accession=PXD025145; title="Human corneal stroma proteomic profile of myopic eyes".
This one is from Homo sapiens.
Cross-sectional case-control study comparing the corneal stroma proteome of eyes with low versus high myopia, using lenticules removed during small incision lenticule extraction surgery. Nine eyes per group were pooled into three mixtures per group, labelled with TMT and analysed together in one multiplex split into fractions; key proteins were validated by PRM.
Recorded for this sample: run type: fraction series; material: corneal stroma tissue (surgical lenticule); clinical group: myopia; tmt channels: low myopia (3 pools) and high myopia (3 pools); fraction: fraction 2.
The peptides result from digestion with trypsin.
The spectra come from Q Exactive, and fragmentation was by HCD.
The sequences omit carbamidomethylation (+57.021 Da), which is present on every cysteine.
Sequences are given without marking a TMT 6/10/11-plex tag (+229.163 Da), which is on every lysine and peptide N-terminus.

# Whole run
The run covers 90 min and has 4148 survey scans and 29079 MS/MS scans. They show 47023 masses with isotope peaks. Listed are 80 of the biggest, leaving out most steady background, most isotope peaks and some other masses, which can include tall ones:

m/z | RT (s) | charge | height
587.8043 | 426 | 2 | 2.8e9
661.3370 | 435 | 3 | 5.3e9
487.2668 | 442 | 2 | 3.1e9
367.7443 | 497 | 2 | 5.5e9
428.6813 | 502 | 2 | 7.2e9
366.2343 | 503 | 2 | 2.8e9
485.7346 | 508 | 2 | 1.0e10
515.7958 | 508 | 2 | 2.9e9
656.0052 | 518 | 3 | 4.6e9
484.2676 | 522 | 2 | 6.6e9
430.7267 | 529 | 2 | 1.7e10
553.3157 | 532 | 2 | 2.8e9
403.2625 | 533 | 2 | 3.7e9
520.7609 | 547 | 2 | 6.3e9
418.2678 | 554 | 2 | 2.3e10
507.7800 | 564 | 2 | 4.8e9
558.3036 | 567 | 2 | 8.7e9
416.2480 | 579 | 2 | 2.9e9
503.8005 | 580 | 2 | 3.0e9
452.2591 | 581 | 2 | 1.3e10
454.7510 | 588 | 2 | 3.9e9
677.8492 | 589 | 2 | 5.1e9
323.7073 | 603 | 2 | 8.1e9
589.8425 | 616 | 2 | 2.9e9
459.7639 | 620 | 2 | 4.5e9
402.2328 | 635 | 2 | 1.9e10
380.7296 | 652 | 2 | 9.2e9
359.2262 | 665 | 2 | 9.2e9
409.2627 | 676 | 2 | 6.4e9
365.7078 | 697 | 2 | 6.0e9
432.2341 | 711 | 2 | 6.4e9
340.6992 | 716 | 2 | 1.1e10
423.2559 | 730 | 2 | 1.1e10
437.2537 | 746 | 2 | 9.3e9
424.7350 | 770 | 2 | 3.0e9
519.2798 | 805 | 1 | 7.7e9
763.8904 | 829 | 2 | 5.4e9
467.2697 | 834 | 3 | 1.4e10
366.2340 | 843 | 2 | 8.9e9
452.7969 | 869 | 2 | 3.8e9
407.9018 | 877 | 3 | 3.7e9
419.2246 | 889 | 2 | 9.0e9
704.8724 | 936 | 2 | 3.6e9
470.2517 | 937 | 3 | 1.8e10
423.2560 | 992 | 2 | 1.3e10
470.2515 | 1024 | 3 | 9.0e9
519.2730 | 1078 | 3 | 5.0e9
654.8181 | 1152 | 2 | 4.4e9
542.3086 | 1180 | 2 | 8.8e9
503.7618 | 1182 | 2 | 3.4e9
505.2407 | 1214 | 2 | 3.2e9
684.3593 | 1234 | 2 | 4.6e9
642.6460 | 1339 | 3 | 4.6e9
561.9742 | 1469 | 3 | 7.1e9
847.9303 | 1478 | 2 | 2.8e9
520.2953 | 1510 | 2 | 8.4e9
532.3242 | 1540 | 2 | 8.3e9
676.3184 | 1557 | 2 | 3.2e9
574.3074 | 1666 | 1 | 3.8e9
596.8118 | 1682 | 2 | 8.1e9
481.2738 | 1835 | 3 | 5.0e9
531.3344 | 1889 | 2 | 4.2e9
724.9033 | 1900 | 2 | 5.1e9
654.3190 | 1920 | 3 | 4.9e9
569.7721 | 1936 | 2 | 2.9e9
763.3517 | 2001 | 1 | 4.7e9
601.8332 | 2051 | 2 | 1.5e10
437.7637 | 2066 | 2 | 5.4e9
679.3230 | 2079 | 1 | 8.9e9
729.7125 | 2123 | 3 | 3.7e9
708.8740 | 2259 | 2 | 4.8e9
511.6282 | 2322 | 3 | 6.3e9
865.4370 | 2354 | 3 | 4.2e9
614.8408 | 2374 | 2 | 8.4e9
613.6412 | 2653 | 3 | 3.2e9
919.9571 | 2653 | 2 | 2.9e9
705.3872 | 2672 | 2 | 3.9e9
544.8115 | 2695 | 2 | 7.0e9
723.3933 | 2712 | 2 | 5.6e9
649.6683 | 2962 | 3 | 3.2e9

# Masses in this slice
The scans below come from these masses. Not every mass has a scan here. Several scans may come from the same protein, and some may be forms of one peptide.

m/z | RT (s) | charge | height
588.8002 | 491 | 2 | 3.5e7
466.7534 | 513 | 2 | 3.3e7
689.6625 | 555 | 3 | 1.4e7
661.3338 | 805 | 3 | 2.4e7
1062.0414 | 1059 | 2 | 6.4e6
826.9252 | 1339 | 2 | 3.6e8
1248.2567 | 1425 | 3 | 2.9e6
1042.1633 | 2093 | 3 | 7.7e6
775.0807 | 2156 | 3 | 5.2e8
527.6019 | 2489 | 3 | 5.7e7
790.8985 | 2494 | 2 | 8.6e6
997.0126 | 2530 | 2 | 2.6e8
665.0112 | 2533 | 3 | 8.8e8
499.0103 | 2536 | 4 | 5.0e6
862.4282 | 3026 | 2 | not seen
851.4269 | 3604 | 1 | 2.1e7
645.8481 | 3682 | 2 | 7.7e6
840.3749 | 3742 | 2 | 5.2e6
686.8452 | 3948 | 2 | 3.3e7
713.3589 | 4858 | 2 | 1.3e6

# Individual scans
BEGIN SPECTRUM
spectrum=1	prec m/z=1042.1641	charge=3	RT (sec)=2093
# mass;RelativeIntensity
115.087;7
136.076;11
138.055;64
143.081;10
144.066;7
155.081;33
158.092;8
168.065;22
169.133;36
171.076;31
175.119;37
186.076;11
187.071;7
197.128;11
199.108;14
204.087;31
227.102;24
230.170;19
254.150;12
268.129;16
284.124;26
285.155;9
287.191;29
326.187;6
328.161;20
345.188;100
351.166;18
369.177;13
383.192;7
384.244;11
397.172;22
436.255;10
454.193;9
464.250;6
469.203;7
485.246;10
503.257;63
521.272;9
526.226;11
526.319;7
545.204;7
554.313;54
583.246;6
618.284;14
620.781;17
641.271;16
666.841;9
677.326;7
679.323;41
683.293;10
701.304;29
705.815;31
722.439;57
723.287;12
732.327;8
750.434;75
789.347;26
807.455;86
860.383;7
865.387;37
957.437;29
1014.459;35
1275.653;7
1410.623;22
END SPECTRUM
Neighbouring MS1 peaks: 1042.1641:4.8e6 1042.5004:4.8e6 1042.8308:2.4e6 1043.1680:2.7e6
Matched peaks:
* 143.081 = internal P(ox)G-CO
* 155.081 = internal GP
* 158.092 = y1-NH3
* 169.133 = internal PV-CO
* 171.076 = internal P(ox)G
* 175.119 = y1
* 187.071 = internal GE
* 197.128 = internal PV
* 199.108 = internal PE-CO
* 227.102 = internal PE
* 230.170 = intact tag
* 254.150 = internal GPV
* 268.129 = internal PP(ox)G
* 284.124 = internal GPE
* 287.191 = b1
* 328.161 = y3-NH3
* 345.188 = y3
* 383.192 = internal PVGE
* 384.244 = b2
* 397.172 = internal EP(ox)GP
* 454.193 = internal P(ox)GPEG
* 464.250 = internal PP(ox)GPV
* 469.203 = internal PP(ox)GSN
* 485.246 = y5-H2O
* 503.257 = y5
* 521.272 = internal PP(ox)GPVG
* 526.226 = internal PP(ox)GSNG
* 526.319 = a4
* 554.313 = b4
* 618.284 = y6
* 620.781 = y13(2+)
* 705.815 = y15(2+)
* 722.439 = a6
* 732.327 = y7
* 750.434 = b6
* 789.347 = y8
* 807.455 = b7
* 860.383 = y9
* 957.437 = y10
* 1014.459 = y11
* 1275.653 = b12
* 1410.623 = y15
Interpretation: GPP(ox)GPVGPP(ox)GSNGPVGEP(ox)GPEGPAGNDGTP(ox)GR (confidence 0.65)
Source protein: Collagen alpha-2(V) chain (COL5A2, P05997), if the peptide is right

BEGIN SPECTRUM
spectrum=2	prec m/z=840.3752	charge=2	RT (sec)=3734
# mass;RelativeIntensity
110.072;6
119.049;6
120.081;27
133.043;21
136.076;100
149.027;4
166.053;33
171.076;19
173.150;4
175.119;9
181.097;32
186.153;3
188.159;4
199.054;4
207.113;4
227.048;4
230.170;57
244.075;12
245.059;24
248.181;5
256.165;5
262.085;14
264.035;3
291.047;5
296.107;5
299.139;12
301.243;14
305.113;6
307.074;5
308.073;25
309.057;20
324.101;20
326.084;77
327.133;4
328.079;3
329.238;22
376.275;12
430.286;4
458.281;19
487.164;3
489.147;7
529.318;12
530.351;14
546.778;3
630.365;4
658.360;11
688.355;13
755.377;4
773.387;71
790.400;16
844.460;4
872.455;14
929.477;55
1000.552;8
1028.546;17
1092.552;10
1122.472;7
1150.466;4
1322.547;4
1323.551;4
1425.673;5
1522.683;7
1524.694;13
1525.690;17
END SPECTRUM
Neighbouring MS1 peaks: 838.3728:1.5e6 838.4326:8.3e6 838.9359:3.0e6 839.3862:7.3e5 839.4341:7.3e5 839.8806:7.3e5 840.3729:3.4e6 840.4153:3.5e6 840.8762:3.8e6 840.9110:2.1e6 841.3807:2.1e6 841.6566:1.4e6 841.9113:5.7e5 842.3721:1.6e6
Matched peaks:
* 133.043 = immonium C(cam)
* 136.076 = immonium Y
* 166.053 = y1
* 230.170 = intact tag
* 256.165 = internal VGV
* 262.085 = y2-CH4SO
* 296.107 = internal YC-CO
* 299.139 = internal YY-CO
* 301.243 = a1
* 308.073 = y2-H2O
* 324.101 = internal YC
* 326.084 = y2
* 327.133 = internal YY
* 329.238 = b1
* 430.286 = a2
* 458.281 = b2
* 487.164 = internal YYC
* 489.147 = y3
* 529.318 = b3
* 630.365 = a4
* 658.360 = b4
* 755.377 = b5-H2O
* 773.387 = b5
* 844.460 = a6
* 872.455 = b6
* 929.477 = b7
* 1000.552 = a8
* 1028.546 = b8
Interpretation: VEAEDVGVYYCM(ox) (confidence 0.99)
Source protein: Immunoglobulin kappa variable 2D-28 (IGKV2D-28, P01615) (or a close relative)

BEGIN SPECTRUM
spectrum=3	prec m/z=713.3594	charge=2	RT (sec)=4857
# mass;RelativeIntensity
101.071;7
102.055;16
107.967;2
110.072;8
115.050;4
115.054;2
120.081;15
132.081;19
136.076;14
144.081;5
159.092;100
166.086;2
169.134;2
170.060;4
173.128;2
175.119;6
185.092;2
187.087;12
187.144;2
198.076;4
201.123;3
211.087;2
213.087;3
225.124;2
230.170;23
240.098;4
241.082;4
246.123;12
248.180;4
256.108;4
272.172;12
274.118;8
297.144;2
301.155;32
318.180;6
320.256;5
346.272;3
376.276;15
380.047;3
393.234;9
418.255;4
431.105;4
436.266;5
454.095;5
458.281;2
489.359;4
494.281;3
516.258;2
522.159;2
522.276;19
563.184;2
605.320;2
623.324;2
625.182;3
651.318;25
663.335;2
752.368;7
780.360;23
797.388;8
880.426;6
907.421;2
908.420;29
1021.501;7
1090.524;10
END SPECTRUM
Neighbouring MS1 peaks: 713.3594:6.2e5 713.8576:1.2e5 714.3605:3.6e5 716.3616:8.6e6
Matched peaks:
* 101.071 = immonium Q
* 102.055 = immonium E
* 136.076 = immonium Y
* 159.092 = immonium W
* 173.128 = internal LS-CO
* 201.123 = internal LS
* 230.170 = intact tag
* 246.123 = internal SW-CO
* 256.108 = internal SW-H2O
* 274.118 = internal SW
* 318.180 = y2
* 393.234 = b1
* 494.281 = a2
* 522.276 = b2
* 623.324 = a3
* 651.318 = b3
* 752.368 = a4
* 780.360 = b4
* 880.426 = a5
* 908.420 = b5
* 1021.501 = b6
* 1090.524 = b7-H2O
Interpretation: YEEEQLSWL (confidence 0.99)
Source protein: Vacuolar protein sorting-associated protein 18 homolog (VPS18, Q9P253)

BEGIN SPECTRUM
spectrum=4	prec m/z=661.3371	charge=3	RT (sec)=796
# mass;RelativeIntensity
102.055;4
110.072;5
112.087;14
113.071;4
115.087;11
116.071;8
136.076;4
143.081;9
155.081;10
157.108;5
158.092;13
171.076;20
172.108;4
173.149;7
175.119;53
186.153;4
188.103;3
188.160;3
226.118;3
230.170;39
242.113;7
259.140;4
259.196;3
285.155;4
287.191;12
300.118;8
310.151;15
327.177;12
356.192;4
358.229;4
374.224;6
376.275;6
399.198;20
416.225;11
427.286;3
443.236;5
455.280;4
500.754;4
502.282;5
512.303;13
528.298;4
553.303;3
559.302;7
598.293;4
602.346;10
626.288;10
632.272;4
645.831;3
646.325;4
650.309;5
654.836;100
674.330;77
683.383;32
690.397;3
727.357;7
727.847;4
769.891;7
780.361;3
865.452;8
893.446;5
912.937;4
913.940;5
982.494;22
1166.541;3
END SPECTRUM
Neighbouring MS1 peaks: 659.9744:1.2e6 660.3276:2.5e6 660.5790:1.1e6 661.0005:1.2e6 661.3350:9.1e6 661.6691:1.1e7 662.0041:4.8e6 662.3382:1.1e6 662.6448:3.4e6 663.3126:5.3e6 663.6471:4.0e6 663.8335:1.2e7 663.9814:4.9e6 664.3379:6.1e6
Matched peaks:
* 102.055 = immonium E
* 112.087 = immonium R-NH3
* 143.081 = internal P(ox)G-CO
* 155.081 = internal PG
* 157.108 = y1-H2O
* 158.092 = y1-NH3
* 171.076 = internal P(ox)G
* 175.119 = y1
* 230.170 = intact tag
* 242.113 = internal P(ox)GA
* 259.196 = a1
* 285.155 = y6-NH3(2+)
* 287.191 = b1
* 300.118 = internal P(ox)GE
* 327.177 = internal P(ox)GR
* 374.224 = b2
* 399.198 = y4-NH3
* 416.225 = y4
* 500.754 = b8(2+)
* 502.282 = b3
* 559.302 = b4
* 626.288 = internal P(ox)GRP(ox)GE
* 645.831 = y13-H2O(2+)
* 646.325 = y13-NH3(2+)
* 650.309 = b11(2+)
* 654.836 = y13(2+)
* 674.330 = b5
* 683.383 = y7
* 982.494 = y10
Interpretation: GSQGDP(ox)GRP(ox)GEPGLP(ox)GAR (confidence 0.70)
Source protein: Collagen alpha-2(V) chain (COL5A2, P05997), if the peptide is right

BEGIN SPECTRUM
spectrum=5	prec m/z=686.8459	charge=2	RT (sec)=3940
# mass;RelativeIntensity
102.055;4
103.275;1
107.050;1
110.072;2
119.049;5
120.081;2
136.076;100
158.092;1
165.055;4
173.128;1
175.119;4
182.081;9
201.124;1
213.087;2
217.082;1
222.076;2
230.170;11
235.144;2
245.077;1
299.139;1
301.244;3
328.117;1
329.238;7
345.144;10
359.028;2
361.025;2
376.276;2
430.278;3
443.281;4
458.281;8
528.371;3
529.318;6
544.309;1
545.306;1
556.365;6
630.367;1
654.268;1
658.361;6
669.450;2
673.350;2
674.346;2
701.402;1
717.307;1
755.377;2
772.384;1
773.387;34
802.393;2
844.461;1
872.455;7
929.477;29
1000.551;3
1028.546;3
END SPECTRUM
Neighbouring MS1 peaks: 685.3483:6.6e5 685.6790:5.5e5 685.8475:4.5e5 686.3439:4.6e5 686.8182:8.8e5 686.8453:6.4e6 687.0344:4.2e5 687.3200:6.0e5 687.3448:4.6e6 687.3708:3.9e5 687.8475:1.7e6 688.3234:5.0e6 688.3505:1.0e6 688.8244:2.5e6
Compared with scan 2, the neutral mass is about 307.06 Da lighter. Recurring here: that scan's b1, b2, b3, b4, b5, b6, b7 and b8.
Matched peaks:
* 102.055 = immonium E
* 136.076 = immonium Y
* 182.081 = y1
* 217.082 = internal ED-CO
* 230.170 = intact tag
* 245.077 = internal ED
* 301.244 = a1
* 329.238 = b1
* 345.144 = y2
* 458.281 = b2
* 529.318 = b3
* 630.367 = a4
* 658.361 = b4
* 755.377 = b5-H2O
* 773.387 = b5
* 844.461 = a6
* 872.455 = b6
* 929.477 = b7
* 1000.551 = a8
* 1028.546 = b8
Interpretation: VEAEDVGVYY (confidence 0.99)
Source protein: Immunoglobulin kappa variable 2D-28 (IGKV2D-28, P01615) (or a close relative)

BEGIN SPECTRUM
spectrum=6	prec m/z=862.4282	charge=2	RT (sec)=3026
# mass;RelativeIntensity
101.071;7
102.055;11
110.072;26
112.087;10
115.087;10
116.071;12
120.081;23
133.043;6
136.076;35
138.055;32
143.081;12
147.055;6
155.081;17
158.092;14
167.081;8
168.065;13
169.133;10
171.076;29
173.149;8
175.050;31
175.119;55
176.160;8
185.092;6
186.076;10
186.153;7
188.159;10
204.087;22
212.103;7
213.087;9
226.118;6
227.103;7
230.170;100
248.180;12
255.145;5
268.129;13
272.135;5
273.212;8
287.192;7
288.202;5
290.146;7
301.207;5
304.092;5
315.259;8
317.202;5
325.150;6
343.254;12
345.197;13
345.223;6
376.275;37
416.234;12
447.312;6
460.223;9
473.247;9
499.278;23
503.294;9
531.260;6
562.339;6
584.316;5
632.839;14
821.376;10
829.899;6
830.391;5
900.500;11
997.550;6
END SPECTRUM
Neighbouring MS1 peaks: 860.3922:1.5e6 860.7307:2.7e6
Matched peaks: no ion series assigned
Interpretation: unidentified

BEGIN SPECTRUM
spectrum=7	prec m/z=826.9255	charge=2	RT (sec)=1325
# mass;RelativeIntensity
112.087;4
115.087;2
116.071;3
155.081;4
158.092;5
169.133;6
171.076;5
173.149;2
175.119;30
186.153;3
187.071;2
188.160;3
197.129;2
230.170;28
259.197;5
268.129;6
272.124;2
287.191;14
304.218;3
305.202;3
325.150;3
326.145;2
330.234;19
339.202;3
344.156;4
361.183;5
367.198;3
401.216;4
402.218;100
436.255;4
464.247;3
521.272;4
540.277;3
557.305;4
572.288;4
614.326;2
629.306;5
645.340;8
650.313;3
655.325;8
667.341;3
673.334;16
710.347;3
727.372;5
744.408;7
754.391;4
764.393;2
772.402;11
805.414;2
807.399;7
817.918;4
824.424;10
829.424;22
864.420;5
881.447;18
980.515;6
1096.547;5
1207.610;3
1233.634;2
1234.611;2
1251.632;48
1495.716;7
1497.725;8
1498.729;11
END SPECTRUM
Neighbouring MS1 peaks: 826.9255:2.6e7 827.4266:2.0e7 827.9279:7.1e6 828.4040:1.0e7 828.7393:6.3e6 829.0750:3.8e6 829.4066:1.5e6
Matched peaks:
* 112.087 = immonium R-NH3
* 155.081 = internal GP
* 158.092 = y1-NH3
* 169.133 = internal PV-CO
* 171.076 = internal P(ox)G
* 175.119 = y1
* 187.071 = internal GE
* 197.129 = internal PV
* 230.170 = intact tag
* 259.197 = a1
* 268.129 = internal GPP(ox)
* 272.124 = internal P(ox)GT
* 287.191 = b1
* 325.150 = internal GPP(ox)G
* 344.156 = y3-NH3
* 361.183 = y3
* 367.198 = internal VGPP(ox)
* 402.218 = b2
* 464.247 = internal PP(ox)GPV
* 521.272 = internal PP(ox)GPVG
* 540.277 = y5-NH3
* 557.305 = y5
* 572.288 = b4
* 614.326 = y6
* 645.340 = a5
* 655.325 = b5-H2O
* 673.334 = b5
* 710.347 = y7-NH3
* 727.372 = y7
* 744.408 = a6
* 754.391 = b6-H2O
* 772.402 = b6
* 807.399 = y8-NH3
* 817.918 = parent-H2O(2+)
* 824.424 = y8
* 829.424 = b7
* 864.420 = y9-NH3
* 881.447 = y9
* 980.515 = y10
* 1096.547 = b10
* 1234.611 = y13-NH3
* 1251.632 = y13
Interpretation: GDP(ox)GTVGPP(ox)GPVGER (confidence 0.75)
Source protein: Collagen alpha-2(V) chain (COL5A2, P05997), if the peptide is right

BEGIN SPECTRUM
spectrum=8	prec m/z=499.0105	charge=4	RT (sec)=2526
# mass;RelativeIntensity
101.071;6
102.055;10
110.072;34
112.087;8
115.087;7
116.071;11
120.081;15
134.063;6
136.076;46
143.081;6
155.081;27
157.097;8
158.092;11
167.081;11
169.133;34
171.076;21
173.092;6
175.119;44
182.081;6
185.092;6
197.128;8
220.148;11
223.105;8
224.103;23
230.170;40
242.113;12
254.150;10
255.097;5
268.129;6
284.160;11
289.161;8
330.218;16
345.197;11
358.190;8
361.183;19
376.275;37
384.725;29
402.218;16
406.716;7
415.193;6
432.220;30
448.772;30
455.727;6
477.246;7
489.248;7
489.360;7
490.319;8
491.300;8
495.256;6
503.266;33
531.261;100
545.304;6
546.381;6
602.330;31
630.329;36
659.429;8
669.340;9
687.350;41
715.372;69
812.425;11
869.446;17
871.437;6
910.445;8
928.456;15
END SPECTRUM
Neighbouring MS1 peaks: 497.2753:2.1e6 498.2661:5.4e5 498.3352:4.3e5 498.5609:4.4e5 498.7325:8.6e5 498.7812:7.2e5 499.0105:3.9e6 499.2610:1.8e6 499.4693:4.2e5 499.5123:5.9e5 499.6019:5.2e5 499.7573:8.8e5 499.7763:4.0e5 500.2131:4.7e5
Matched peaks:
* 102.055 = immonium E
* 112.087 = immonium R-NH3
* 143.081 = internal P(ox)G-CO
* 155.081 = internal GP
* 157.097 = internal VG
* 158.092 = y1-NH3
* 167.081 = internal PS-H2O
* 169.133 = internal PV-CO
* 171.076 = internal P(ox)G
* 175.119 = y1
* 185.092 = internal PS
* 197.128 = internal PV
* 224.103 = internal GPS-H2O
* 230.170 = intact tag
* 242.113 = internal GPS
* 254.150 = internal VGP
* 268.129 = internal GPP(ox)
* 284.160 = internal P(ox)GL
* 345.197 = b1
* 358.190 = y7(2+)
* 361.183 = y3
* 402.218 = b2
* 406.716 = y8(2+)
* 415.193 = y4-NH3
* 432.220 = y4
* 495.256 = internal PSGPVG
* 503.266 = a3
* 531.261 = b3
* 545.304 = y5
* 602.330 = y6
* 630.329 = b4
* 669.340 = b5-H2O
* 687.350 = b5
* 715.372 = y7
* 812.425 = y8
* 869.446 = y9
* 871.437 = b7
* 910.445 = b8-H2O
* 928.456 = b8
Interpretation: DGEVGPSGPVGPP(ox)GLAGER (confidence 0.90)
Source protein: Collagen alpha-2(V) chain (COL5A2, P05997)

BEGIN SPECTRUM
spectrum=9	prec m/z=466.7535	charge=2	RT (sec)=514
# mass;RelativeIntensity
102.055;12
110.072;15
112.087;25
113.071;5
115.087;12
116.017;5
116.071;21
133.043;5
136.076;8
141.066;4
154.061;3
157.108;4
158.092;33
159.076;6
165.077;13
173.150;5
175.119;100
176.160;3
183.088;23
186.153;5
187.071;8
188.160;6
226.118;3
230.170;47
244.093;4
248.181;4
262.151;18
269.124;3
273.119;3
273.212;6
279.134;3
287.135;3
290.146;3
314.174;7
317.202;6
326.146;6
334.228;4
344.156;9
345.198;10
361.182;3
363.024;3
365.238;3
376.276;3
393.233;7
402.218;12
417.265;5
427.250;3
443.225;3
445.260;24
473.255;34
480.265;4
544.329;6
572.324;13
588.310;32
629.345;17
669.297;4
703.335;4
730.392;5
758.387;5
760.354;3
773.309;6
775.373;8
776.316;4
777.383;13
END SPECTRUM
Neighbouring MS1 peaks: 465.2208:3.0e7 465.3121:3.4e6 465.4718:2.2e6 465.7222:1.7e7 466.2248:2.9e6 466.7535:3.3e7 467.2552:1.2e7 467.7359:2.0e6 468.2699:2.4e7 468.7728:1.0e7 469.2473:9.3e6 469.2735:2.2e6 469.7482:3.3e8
Matched peaks:
* 102.055 = immonium E
* 112.087 = immonium R-NH3
* 157.108 = y1-H2O
* 158.092 = y1-NH3
* 159.076 = internal GE-CO
* 175.119 = y1
* 187.071 = internal GE
* 230.170 = intact tag
* 287.135 = y2-NH3
* 317.202 = a1
* 344.156 = y3-NH3
* 345.198 = b1
* 361.182 = y3
* 402.218 = b2
* 443.225 = y4-NH3
* 445.260 = a3
* 473.255 = b3
* 544.329 = a4
* 572.324 = b4
* 588.310 = y6
* 629.345 = b5
* 730.392 = a6
* 758.387 = b6
Interpretation: DGAVGER (confidence 0.98)
Source protein: Collagen alpha-2(V) chain (COL5A2, P05997)

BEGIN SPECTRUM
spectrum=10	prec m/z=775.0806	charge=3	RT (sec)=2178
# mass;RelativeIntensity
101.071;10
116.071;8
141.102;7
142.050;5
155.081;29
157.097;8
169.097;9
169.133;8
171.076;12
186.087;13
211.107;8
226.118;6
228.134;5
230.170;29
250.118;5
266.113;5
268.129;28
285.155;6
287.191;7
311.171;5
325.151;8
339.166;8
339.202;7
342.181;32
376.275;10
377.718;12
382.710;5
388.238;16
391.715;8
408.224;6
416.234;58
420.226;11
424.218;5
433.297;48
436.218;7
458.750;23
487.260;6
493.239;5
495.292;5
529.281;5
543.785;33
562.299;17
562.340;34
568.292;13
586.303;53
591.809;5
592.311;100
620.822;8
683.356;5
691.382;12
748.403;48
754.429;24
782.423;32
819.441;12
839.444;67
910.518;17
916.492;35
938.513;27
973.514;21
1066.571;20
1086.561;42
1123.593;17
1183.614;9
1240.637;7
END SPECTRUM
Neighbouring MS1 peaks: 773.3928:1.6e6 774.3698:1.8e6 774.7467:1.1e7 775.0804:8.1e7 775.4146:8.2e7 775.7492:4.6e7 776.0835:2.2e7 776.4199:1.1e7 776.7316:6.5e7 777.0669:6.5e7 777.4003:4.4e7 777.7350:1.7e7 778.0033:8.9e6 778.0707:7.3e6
Matched peaks: no ion series assigned
Interpretation: no reliable match

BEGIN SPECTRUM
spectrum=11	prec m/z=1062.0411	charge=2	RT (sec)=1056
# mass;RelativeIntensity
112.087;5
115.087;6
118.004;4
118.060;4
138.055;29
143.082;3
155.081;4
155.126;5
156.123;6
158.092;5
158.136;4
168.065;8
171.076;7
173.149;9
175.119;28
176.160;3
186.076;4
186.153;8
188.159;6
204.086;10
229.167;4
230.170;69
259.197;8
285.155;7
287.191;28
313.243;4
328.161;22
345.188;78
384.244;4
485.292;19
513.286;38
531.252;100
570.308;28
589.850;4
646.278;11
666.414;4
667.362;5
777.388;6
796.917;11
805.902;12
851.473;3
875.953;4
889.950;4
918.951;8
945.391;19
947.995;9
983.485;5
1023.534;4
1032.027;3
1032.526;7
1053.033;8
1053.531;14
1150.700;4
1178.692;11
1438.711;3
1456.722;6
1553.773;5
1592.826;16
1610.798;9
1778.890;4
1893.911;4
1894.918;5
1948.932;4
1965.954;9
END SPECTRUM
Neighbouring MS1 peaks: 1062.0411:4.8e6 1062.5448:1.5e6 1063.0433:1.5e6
Matched peaks:
* 112.087 = immonium R-NH3
* 143.082 = internal P(ox)G-CO
* 155.081 = internal GP
* 158.092 = y1-NH3
* 171.076 = internal P(ox)G
* 175.119 = y1
* 230.170 = intact tag
* 259.197 = a1
* 287.191 = b1
* 328.161 = y3-NH3
* 345.188 = y3
* 384.244 = b2
* 485.292 = a3
* 513.286 = b3
* 531.252 = y5
* 570.308 = b4
* 589.850 = b8(2+)
* 646.278 = y6
* 667.362 = b5
* 777.388 = y13(2+)
* 796.917 = b12(2+)
* 805.902 = y14(2+)
* 889.950 = b14(2+)
* 918.951 = y16(2+)
* 945.391 = y9
* 1053.033 = parent-H2O(2+)
* 1053.531 = parent-NH3(2+)
* 1150.700 = a8
* 1178.692 = b8
* 1438.711 = y12-H2O
* 1456.722 = y12
* 1553.773 = y13
* 1592.826 = b12
* 1610.798 = y14
* 1778.890 = b14
Interpretation: GPEGPPGKP(ox)GEDGEP(ox)GR (confidence 0.70)
Source protein: Collagen alpha-2(V) chain (COL5A2, P05997), if the peptide is right

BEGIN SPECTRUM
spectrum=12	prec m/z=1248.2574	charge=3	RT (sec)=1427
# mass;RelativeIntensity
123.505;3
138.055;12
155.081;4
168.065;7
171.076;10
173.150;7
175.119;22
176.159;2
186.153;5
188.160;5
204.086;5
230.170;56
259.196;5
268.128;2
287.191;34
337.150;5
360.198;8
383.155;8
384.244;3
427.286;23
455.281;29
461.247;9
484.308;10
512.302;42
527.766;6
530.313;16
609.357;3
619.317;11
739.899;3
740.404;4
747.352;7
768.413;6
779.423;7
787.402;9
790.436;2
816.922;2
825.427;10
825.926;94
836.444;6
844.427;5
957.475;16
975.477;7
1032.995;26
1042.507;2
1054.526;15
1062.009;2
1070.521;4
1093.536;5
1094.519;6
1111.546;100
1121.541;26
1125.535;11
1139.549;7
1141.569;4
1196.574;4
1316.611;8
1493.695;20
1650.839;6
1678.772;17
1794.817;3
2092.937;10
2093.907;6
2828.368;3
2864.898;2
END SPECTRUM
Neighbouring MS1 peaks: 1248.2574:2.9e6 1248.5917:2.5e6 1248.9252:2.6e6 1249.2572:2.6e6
Matched peaks:
* 155.081 = internal GP
* 171.076 = internal P(ox)G
* 175.119 = y1
* 230.170 = intact tag
* 259.196 = a1
* 268.128 = internal GPP(ox)
* 287.191 = b1
* 360.198 = y3
* 383.155 = internal P(ox)GPD
* 384.244 = b2
* 427.286 = a3
* 455.281 = b3
* 461.247 = y4
* 484.308 = a4
* 512.302 = b4
* 527.766 = y11(2+)
* 530.313 = internal GDK
* 609.357 = b5
* 619.317 = y6
* 739.899 = b12(2+)
* 740.404 = b12(2+) iso1
* 747.352 = y16(2+)
* 768.413 = b13(2+)
* 779.423 = b7
* 787.402 = y8
* 816.922 = b14-H2O(2+)
* 825.926 = b14(2+)
* 836.444 = b8
* 844.427 = y9
* 957.475 = y10
* 975.477 = b17(2+)
* 1032.995 = b18(2+)
* 1054.526 = y11
* 1093.536 = y12-H2O
* 1094.519 = y12-NH3
* 1111.546 = y12
* 1121.541 = b11
* 1125.535 = b20(2+)
* 1316.611 = b24(2+)
* 1493.695 = y16
* 1650.839 = b14
* 1678.772 = y18
Interpretation: GPAGPP(ox)GGP(ox)GDKGDP(ox)GEDGQP(ox)GPDGPP(ox)GPAGTTGQR (confidence 0.70)
Source protein: Collagen alpha-2(V) chain (COL5A2, P05997), if the peptide is right

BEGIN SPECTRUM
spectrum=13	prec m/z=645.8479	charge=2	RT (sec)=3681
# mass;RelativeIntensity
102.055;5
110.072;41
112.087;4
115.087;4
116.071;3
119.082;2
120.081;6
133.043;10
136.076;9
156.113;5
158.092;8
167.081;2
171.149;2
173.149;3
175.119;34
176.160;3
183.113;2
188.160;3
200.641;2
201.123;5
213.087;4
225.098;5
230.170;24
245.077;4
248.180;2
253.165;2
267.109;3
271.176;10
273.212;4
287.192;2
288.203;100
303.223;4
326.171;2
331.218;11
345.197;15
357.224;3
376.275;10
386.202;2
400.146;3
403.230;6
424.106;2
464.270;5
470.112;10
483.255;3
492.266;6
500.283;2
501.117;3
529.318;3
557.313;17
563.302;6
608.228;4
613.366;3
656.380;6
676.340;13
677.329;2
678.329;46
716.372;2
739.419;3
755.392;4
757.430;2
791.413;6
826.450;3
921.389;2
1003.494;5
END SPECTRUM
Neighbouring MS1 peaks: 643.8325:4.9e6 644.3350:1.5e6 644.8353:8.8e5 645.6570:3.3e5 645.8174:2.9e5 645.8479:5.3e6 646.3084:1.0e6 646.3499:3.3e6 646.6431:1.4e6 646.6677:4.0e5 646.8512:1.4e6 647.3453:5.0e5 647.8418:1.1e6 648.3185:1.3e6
Matched peaks:
* 112.087 = immonium R-NH3
* 120.081 = immonium F
* 158.092 = y1-NH3
* 175.119 = y1
* 213.087 = internal PN(deam)
* 230.170 = intact tag
* 271.176 = y2-NH3
* 288.203 = y2
* 326.171 = internal DIP
* 345.197 = b1
* 386.202 = y3-NH3
* 403.230 = y3
* 464.270 = a2
* 483.255 = y4-NH3
* 492.266 = b2
* 500.283 = y4
* 563.302 = b3
* 613.366 = y5
* 678.329 = b4
* 791.413 = b5
* 1003.494 = b7
Interpretation: DFADIPN(deam)LR (confidence 0.99)
Source protein: Mimecan (OGN, P20774)

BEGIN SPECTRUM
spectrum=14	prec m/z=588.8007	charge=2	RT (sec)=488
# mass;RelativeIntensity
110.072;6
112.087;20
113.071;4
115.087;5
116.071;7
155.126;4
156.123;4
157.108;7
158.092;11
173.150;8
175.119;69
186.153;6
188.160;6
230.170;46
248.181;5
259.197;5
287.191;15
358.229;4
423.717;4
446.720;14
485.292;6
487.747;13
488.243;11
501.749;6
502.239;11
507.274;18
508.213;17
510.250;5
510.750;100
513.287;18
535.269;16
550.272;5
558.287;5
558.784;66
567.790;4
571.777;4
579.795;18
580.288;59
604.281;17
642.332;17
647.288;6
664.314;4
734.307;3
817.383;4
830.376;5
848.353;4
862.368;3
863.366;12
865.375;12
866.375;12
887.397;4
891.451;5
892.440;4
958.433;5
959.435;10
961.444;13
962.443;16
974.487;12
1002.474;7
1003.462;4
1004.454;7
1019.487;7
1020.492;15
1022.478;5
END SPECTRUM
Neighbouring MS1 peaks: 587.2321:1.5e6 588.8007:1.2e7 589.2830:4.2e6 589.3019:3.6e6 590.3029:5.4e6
Matched peaks: no ion series assigned
Interpretation: none found

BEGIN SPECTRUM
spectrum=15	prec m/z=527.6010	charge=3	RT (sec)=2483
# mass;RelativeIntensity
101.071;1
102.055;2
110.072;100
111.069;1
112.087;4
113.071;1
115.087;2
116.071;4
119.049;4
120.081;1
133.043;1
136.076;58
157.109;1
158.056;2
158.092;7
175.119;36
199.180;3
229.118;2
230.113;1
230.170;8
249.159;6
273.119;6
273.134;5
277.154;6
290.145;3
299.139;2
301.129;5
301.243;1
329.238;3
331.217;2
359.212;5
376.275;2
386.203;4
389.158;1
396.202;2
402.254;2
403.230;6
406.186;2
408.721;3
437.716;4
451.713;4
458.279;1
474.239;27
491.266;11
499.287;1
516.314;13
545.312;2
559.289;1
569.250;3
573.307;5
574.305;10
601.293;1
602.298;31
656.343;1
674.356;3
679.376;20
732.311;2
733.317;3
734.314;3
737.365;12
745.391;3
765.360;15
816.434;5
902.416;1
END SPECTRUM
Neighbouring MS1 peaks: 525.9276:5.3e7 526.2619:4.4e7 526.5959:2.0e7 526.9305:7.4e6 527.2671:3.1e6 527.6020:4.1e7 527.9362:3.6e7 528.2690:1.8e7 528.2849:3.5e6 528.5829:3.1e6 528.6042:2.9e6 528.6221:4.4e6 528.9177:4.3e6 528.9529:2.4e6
Matched peaks:
* 101.071 = immonium Q
* 102.055 = immonium E
* 110.072 = immonium H
* 112.087 = immonium R-NH3
* 136.076 = immonium Y
* 157.109 = y1-H2O
* 158.092 = y1-NH3
* 175.119 = y1
* 229.118 = internal LD
* 230.170 = intact tag
* 249.159 = internal YL-CO
* 273.119 = y2-NH3
* 273.134 = internal YH-CO
* 277.154 = internal YL
* 290.145 = y2
* 301.129 = internal YH
* 331.217 = a1
* 359.212 = b1
* 386.203 = y3-NH3
* 403.230 = y3
* 408.721 = y6(2+)
* 451.713 = b5(2+)
* 474.239 = b2
* 499.287 = y4-NH3
* 516.314 = y4
* 574.305 = a3
* 602.298 = b3
* 679.376 = y5
* 737.365 = a4
* 765.360 = b4
* 816.434 = y6
* 902.416 = b5
Interpretation: EDQYHYLLDR (confidence 0.99)
Source protein: Plasma serine protease inhibitor (SERPINA5, P05154)

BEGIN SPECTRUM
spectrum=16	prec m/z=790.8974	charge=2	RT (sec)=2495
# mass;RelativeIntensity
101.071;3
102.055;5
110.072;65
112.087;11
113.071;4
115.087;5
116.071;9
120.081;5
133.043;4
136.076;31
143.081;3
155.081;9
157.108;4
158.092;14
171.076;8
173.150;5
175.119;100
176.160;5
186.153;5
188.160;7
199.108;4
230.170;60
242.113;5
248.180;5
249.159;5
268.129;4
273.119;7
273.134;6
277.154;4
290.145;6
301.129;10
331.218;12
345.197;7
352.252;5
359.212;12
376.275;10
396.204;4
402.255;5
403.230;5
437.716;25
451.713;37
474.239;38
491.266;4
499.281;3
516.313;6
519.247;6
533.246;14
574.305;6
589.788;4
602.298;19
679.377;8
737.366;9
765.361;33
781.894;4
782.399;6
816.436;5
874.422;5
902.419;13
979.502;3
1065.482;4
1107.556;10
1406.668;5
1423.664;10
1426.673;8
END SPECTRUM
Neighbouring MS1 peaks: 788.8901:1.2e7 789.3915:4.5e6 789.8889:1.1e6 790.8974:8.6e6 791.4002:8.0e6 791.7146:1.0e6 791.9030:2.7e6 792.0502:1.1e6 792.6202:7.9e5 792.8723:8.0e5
The same neutral mass as scan 15, at another charge and at about the same time. Recurring here: scan 15's b5, b5(2+), y1, y2, y3, y4, y5 and y6.
Matched peaks:
* 101.071 = immonium Q
* 102.055 = immonium E
* 110.072 = immonium H
* 112.087 = immonium R-NH3
* 136.076 = immonium Y
* 157.108 = y1-H2O
* 158.092 = y1-NH3
* 175.119 = y1
* 230.170 = intact tag
* 249.159 = internal YL-CO
* 273.119 = y2-NH3
* 273.134 = internal YH-CO
* 277.154 = internal YL
* 290.145 = y2
* 301.129 = internal YH
* 331.218 = a1
* 359.212 = b1
* 403.230 = y3
* 451.713 = b5(2+)
* 474.239 = b2
* 516.313 = y4
* 533.246 = b6(2+)
* 574.305 = a3
* 589.788 = b7(2+)
* 602.298 = b3
* 679.377 = y5
* 737.366 = a4
* 765.361 = b4
* 781.894 = parent-H2O(2+)
* 782.399 = parent-H2O(2+) iso1
* 816.436 = y6
* 874.422 = a5
* 902.419 = b5
* 979.502 = y7
* 1065.482 = b6
* 1107.556 = y8
* 1406.668 = b9
Interpretation: EDQYHYLLDR (confidence 0.99)
Source protein: Plasma serine protease inhibitor (SERPINA5, P05154)

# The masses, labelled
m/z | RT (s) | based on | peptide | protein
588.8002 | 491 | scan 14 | not assigned | -
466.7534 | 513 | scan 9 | DGAVGER | COL5A2
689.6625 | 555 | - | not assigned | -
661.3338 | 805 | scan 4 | GSQGDP(ox)GRP(ox)GEPGLP(ox)GAR (uncertain) | COL5A2, if the peptide is right
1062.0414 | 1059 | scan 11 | GPEGPPGKP(ox)GEDGEP(ox)GR (uncertain) | COL5A2, if the peptide is right
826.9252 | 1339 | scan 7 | GDP(ox)GTVGPP(ox)GPVGER (uncertain) | COL5A2, if the peptide is right
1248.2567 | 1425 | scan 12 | GPAGPP(ox)GGP(ox)GDKGDP(ox)GEDGQP(ox)GPDGPP(ox)GPAGTTGQR (uncertain) | COL5A2, if the peptide is right
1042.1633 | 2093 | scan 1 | GPP(ox)GPVGPP(ox)GSNGPVGEP(ox)GPEGPAGNDGTP(ox)GR (uncertain) | COL5A2, if the peptide is right
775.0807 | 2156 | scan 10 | not assigned | -
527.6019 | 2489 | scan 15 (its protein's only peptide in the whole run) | EDQYHYLLDR | SERPINA5 (rests on one peptide)
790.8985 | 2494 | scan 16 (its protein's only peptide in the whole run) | EDQYHYLLDR | SERPINA5 (rests on one peptide)
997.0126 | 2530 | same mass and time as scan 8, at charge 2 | DGEVGPSGPVGPP(ox)GLAGER | COL5A2
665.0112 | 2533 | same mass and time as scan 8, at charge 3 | DGEVGPSGPVGPP(ox)GLAGER | COL5A2
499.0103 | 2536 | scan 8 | DGEVGPSGPVGPP(ox)GLAGER | COL5A2
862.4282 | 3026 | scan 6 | not assigned | -
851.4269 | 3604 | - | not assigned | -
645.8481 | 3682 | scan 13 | DFADIPN(deam)LR | OGN
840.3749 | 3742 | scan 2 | VEAEDVGVYYCM(ox) | IGKV2D-28 (or a close relative)
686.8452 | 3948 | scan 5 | VEAEDVGVYY | IGKV2D-28 (or a close relative)
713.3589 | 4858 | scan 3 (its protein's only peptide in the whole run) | YEEEQLSWL | VPS18 (rests on one peptide)

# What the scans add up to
- Scans 2 and 5: 2 peptides of Immunoglobulin kappa variable 2D-28 (IGKV2D-28, P01615). These scans cover residues 103-114 of its 120 residues. Each could also come from a close relative.
- Scans 8 and 9: 2 peptides of Collagen alpha-2(V) chain (COL5A2, P05997). These scans cover residues 647-665 and 1061-1067 of its 1499 residues. Scans 1, 4, 7, 11 and 12 may belong here too.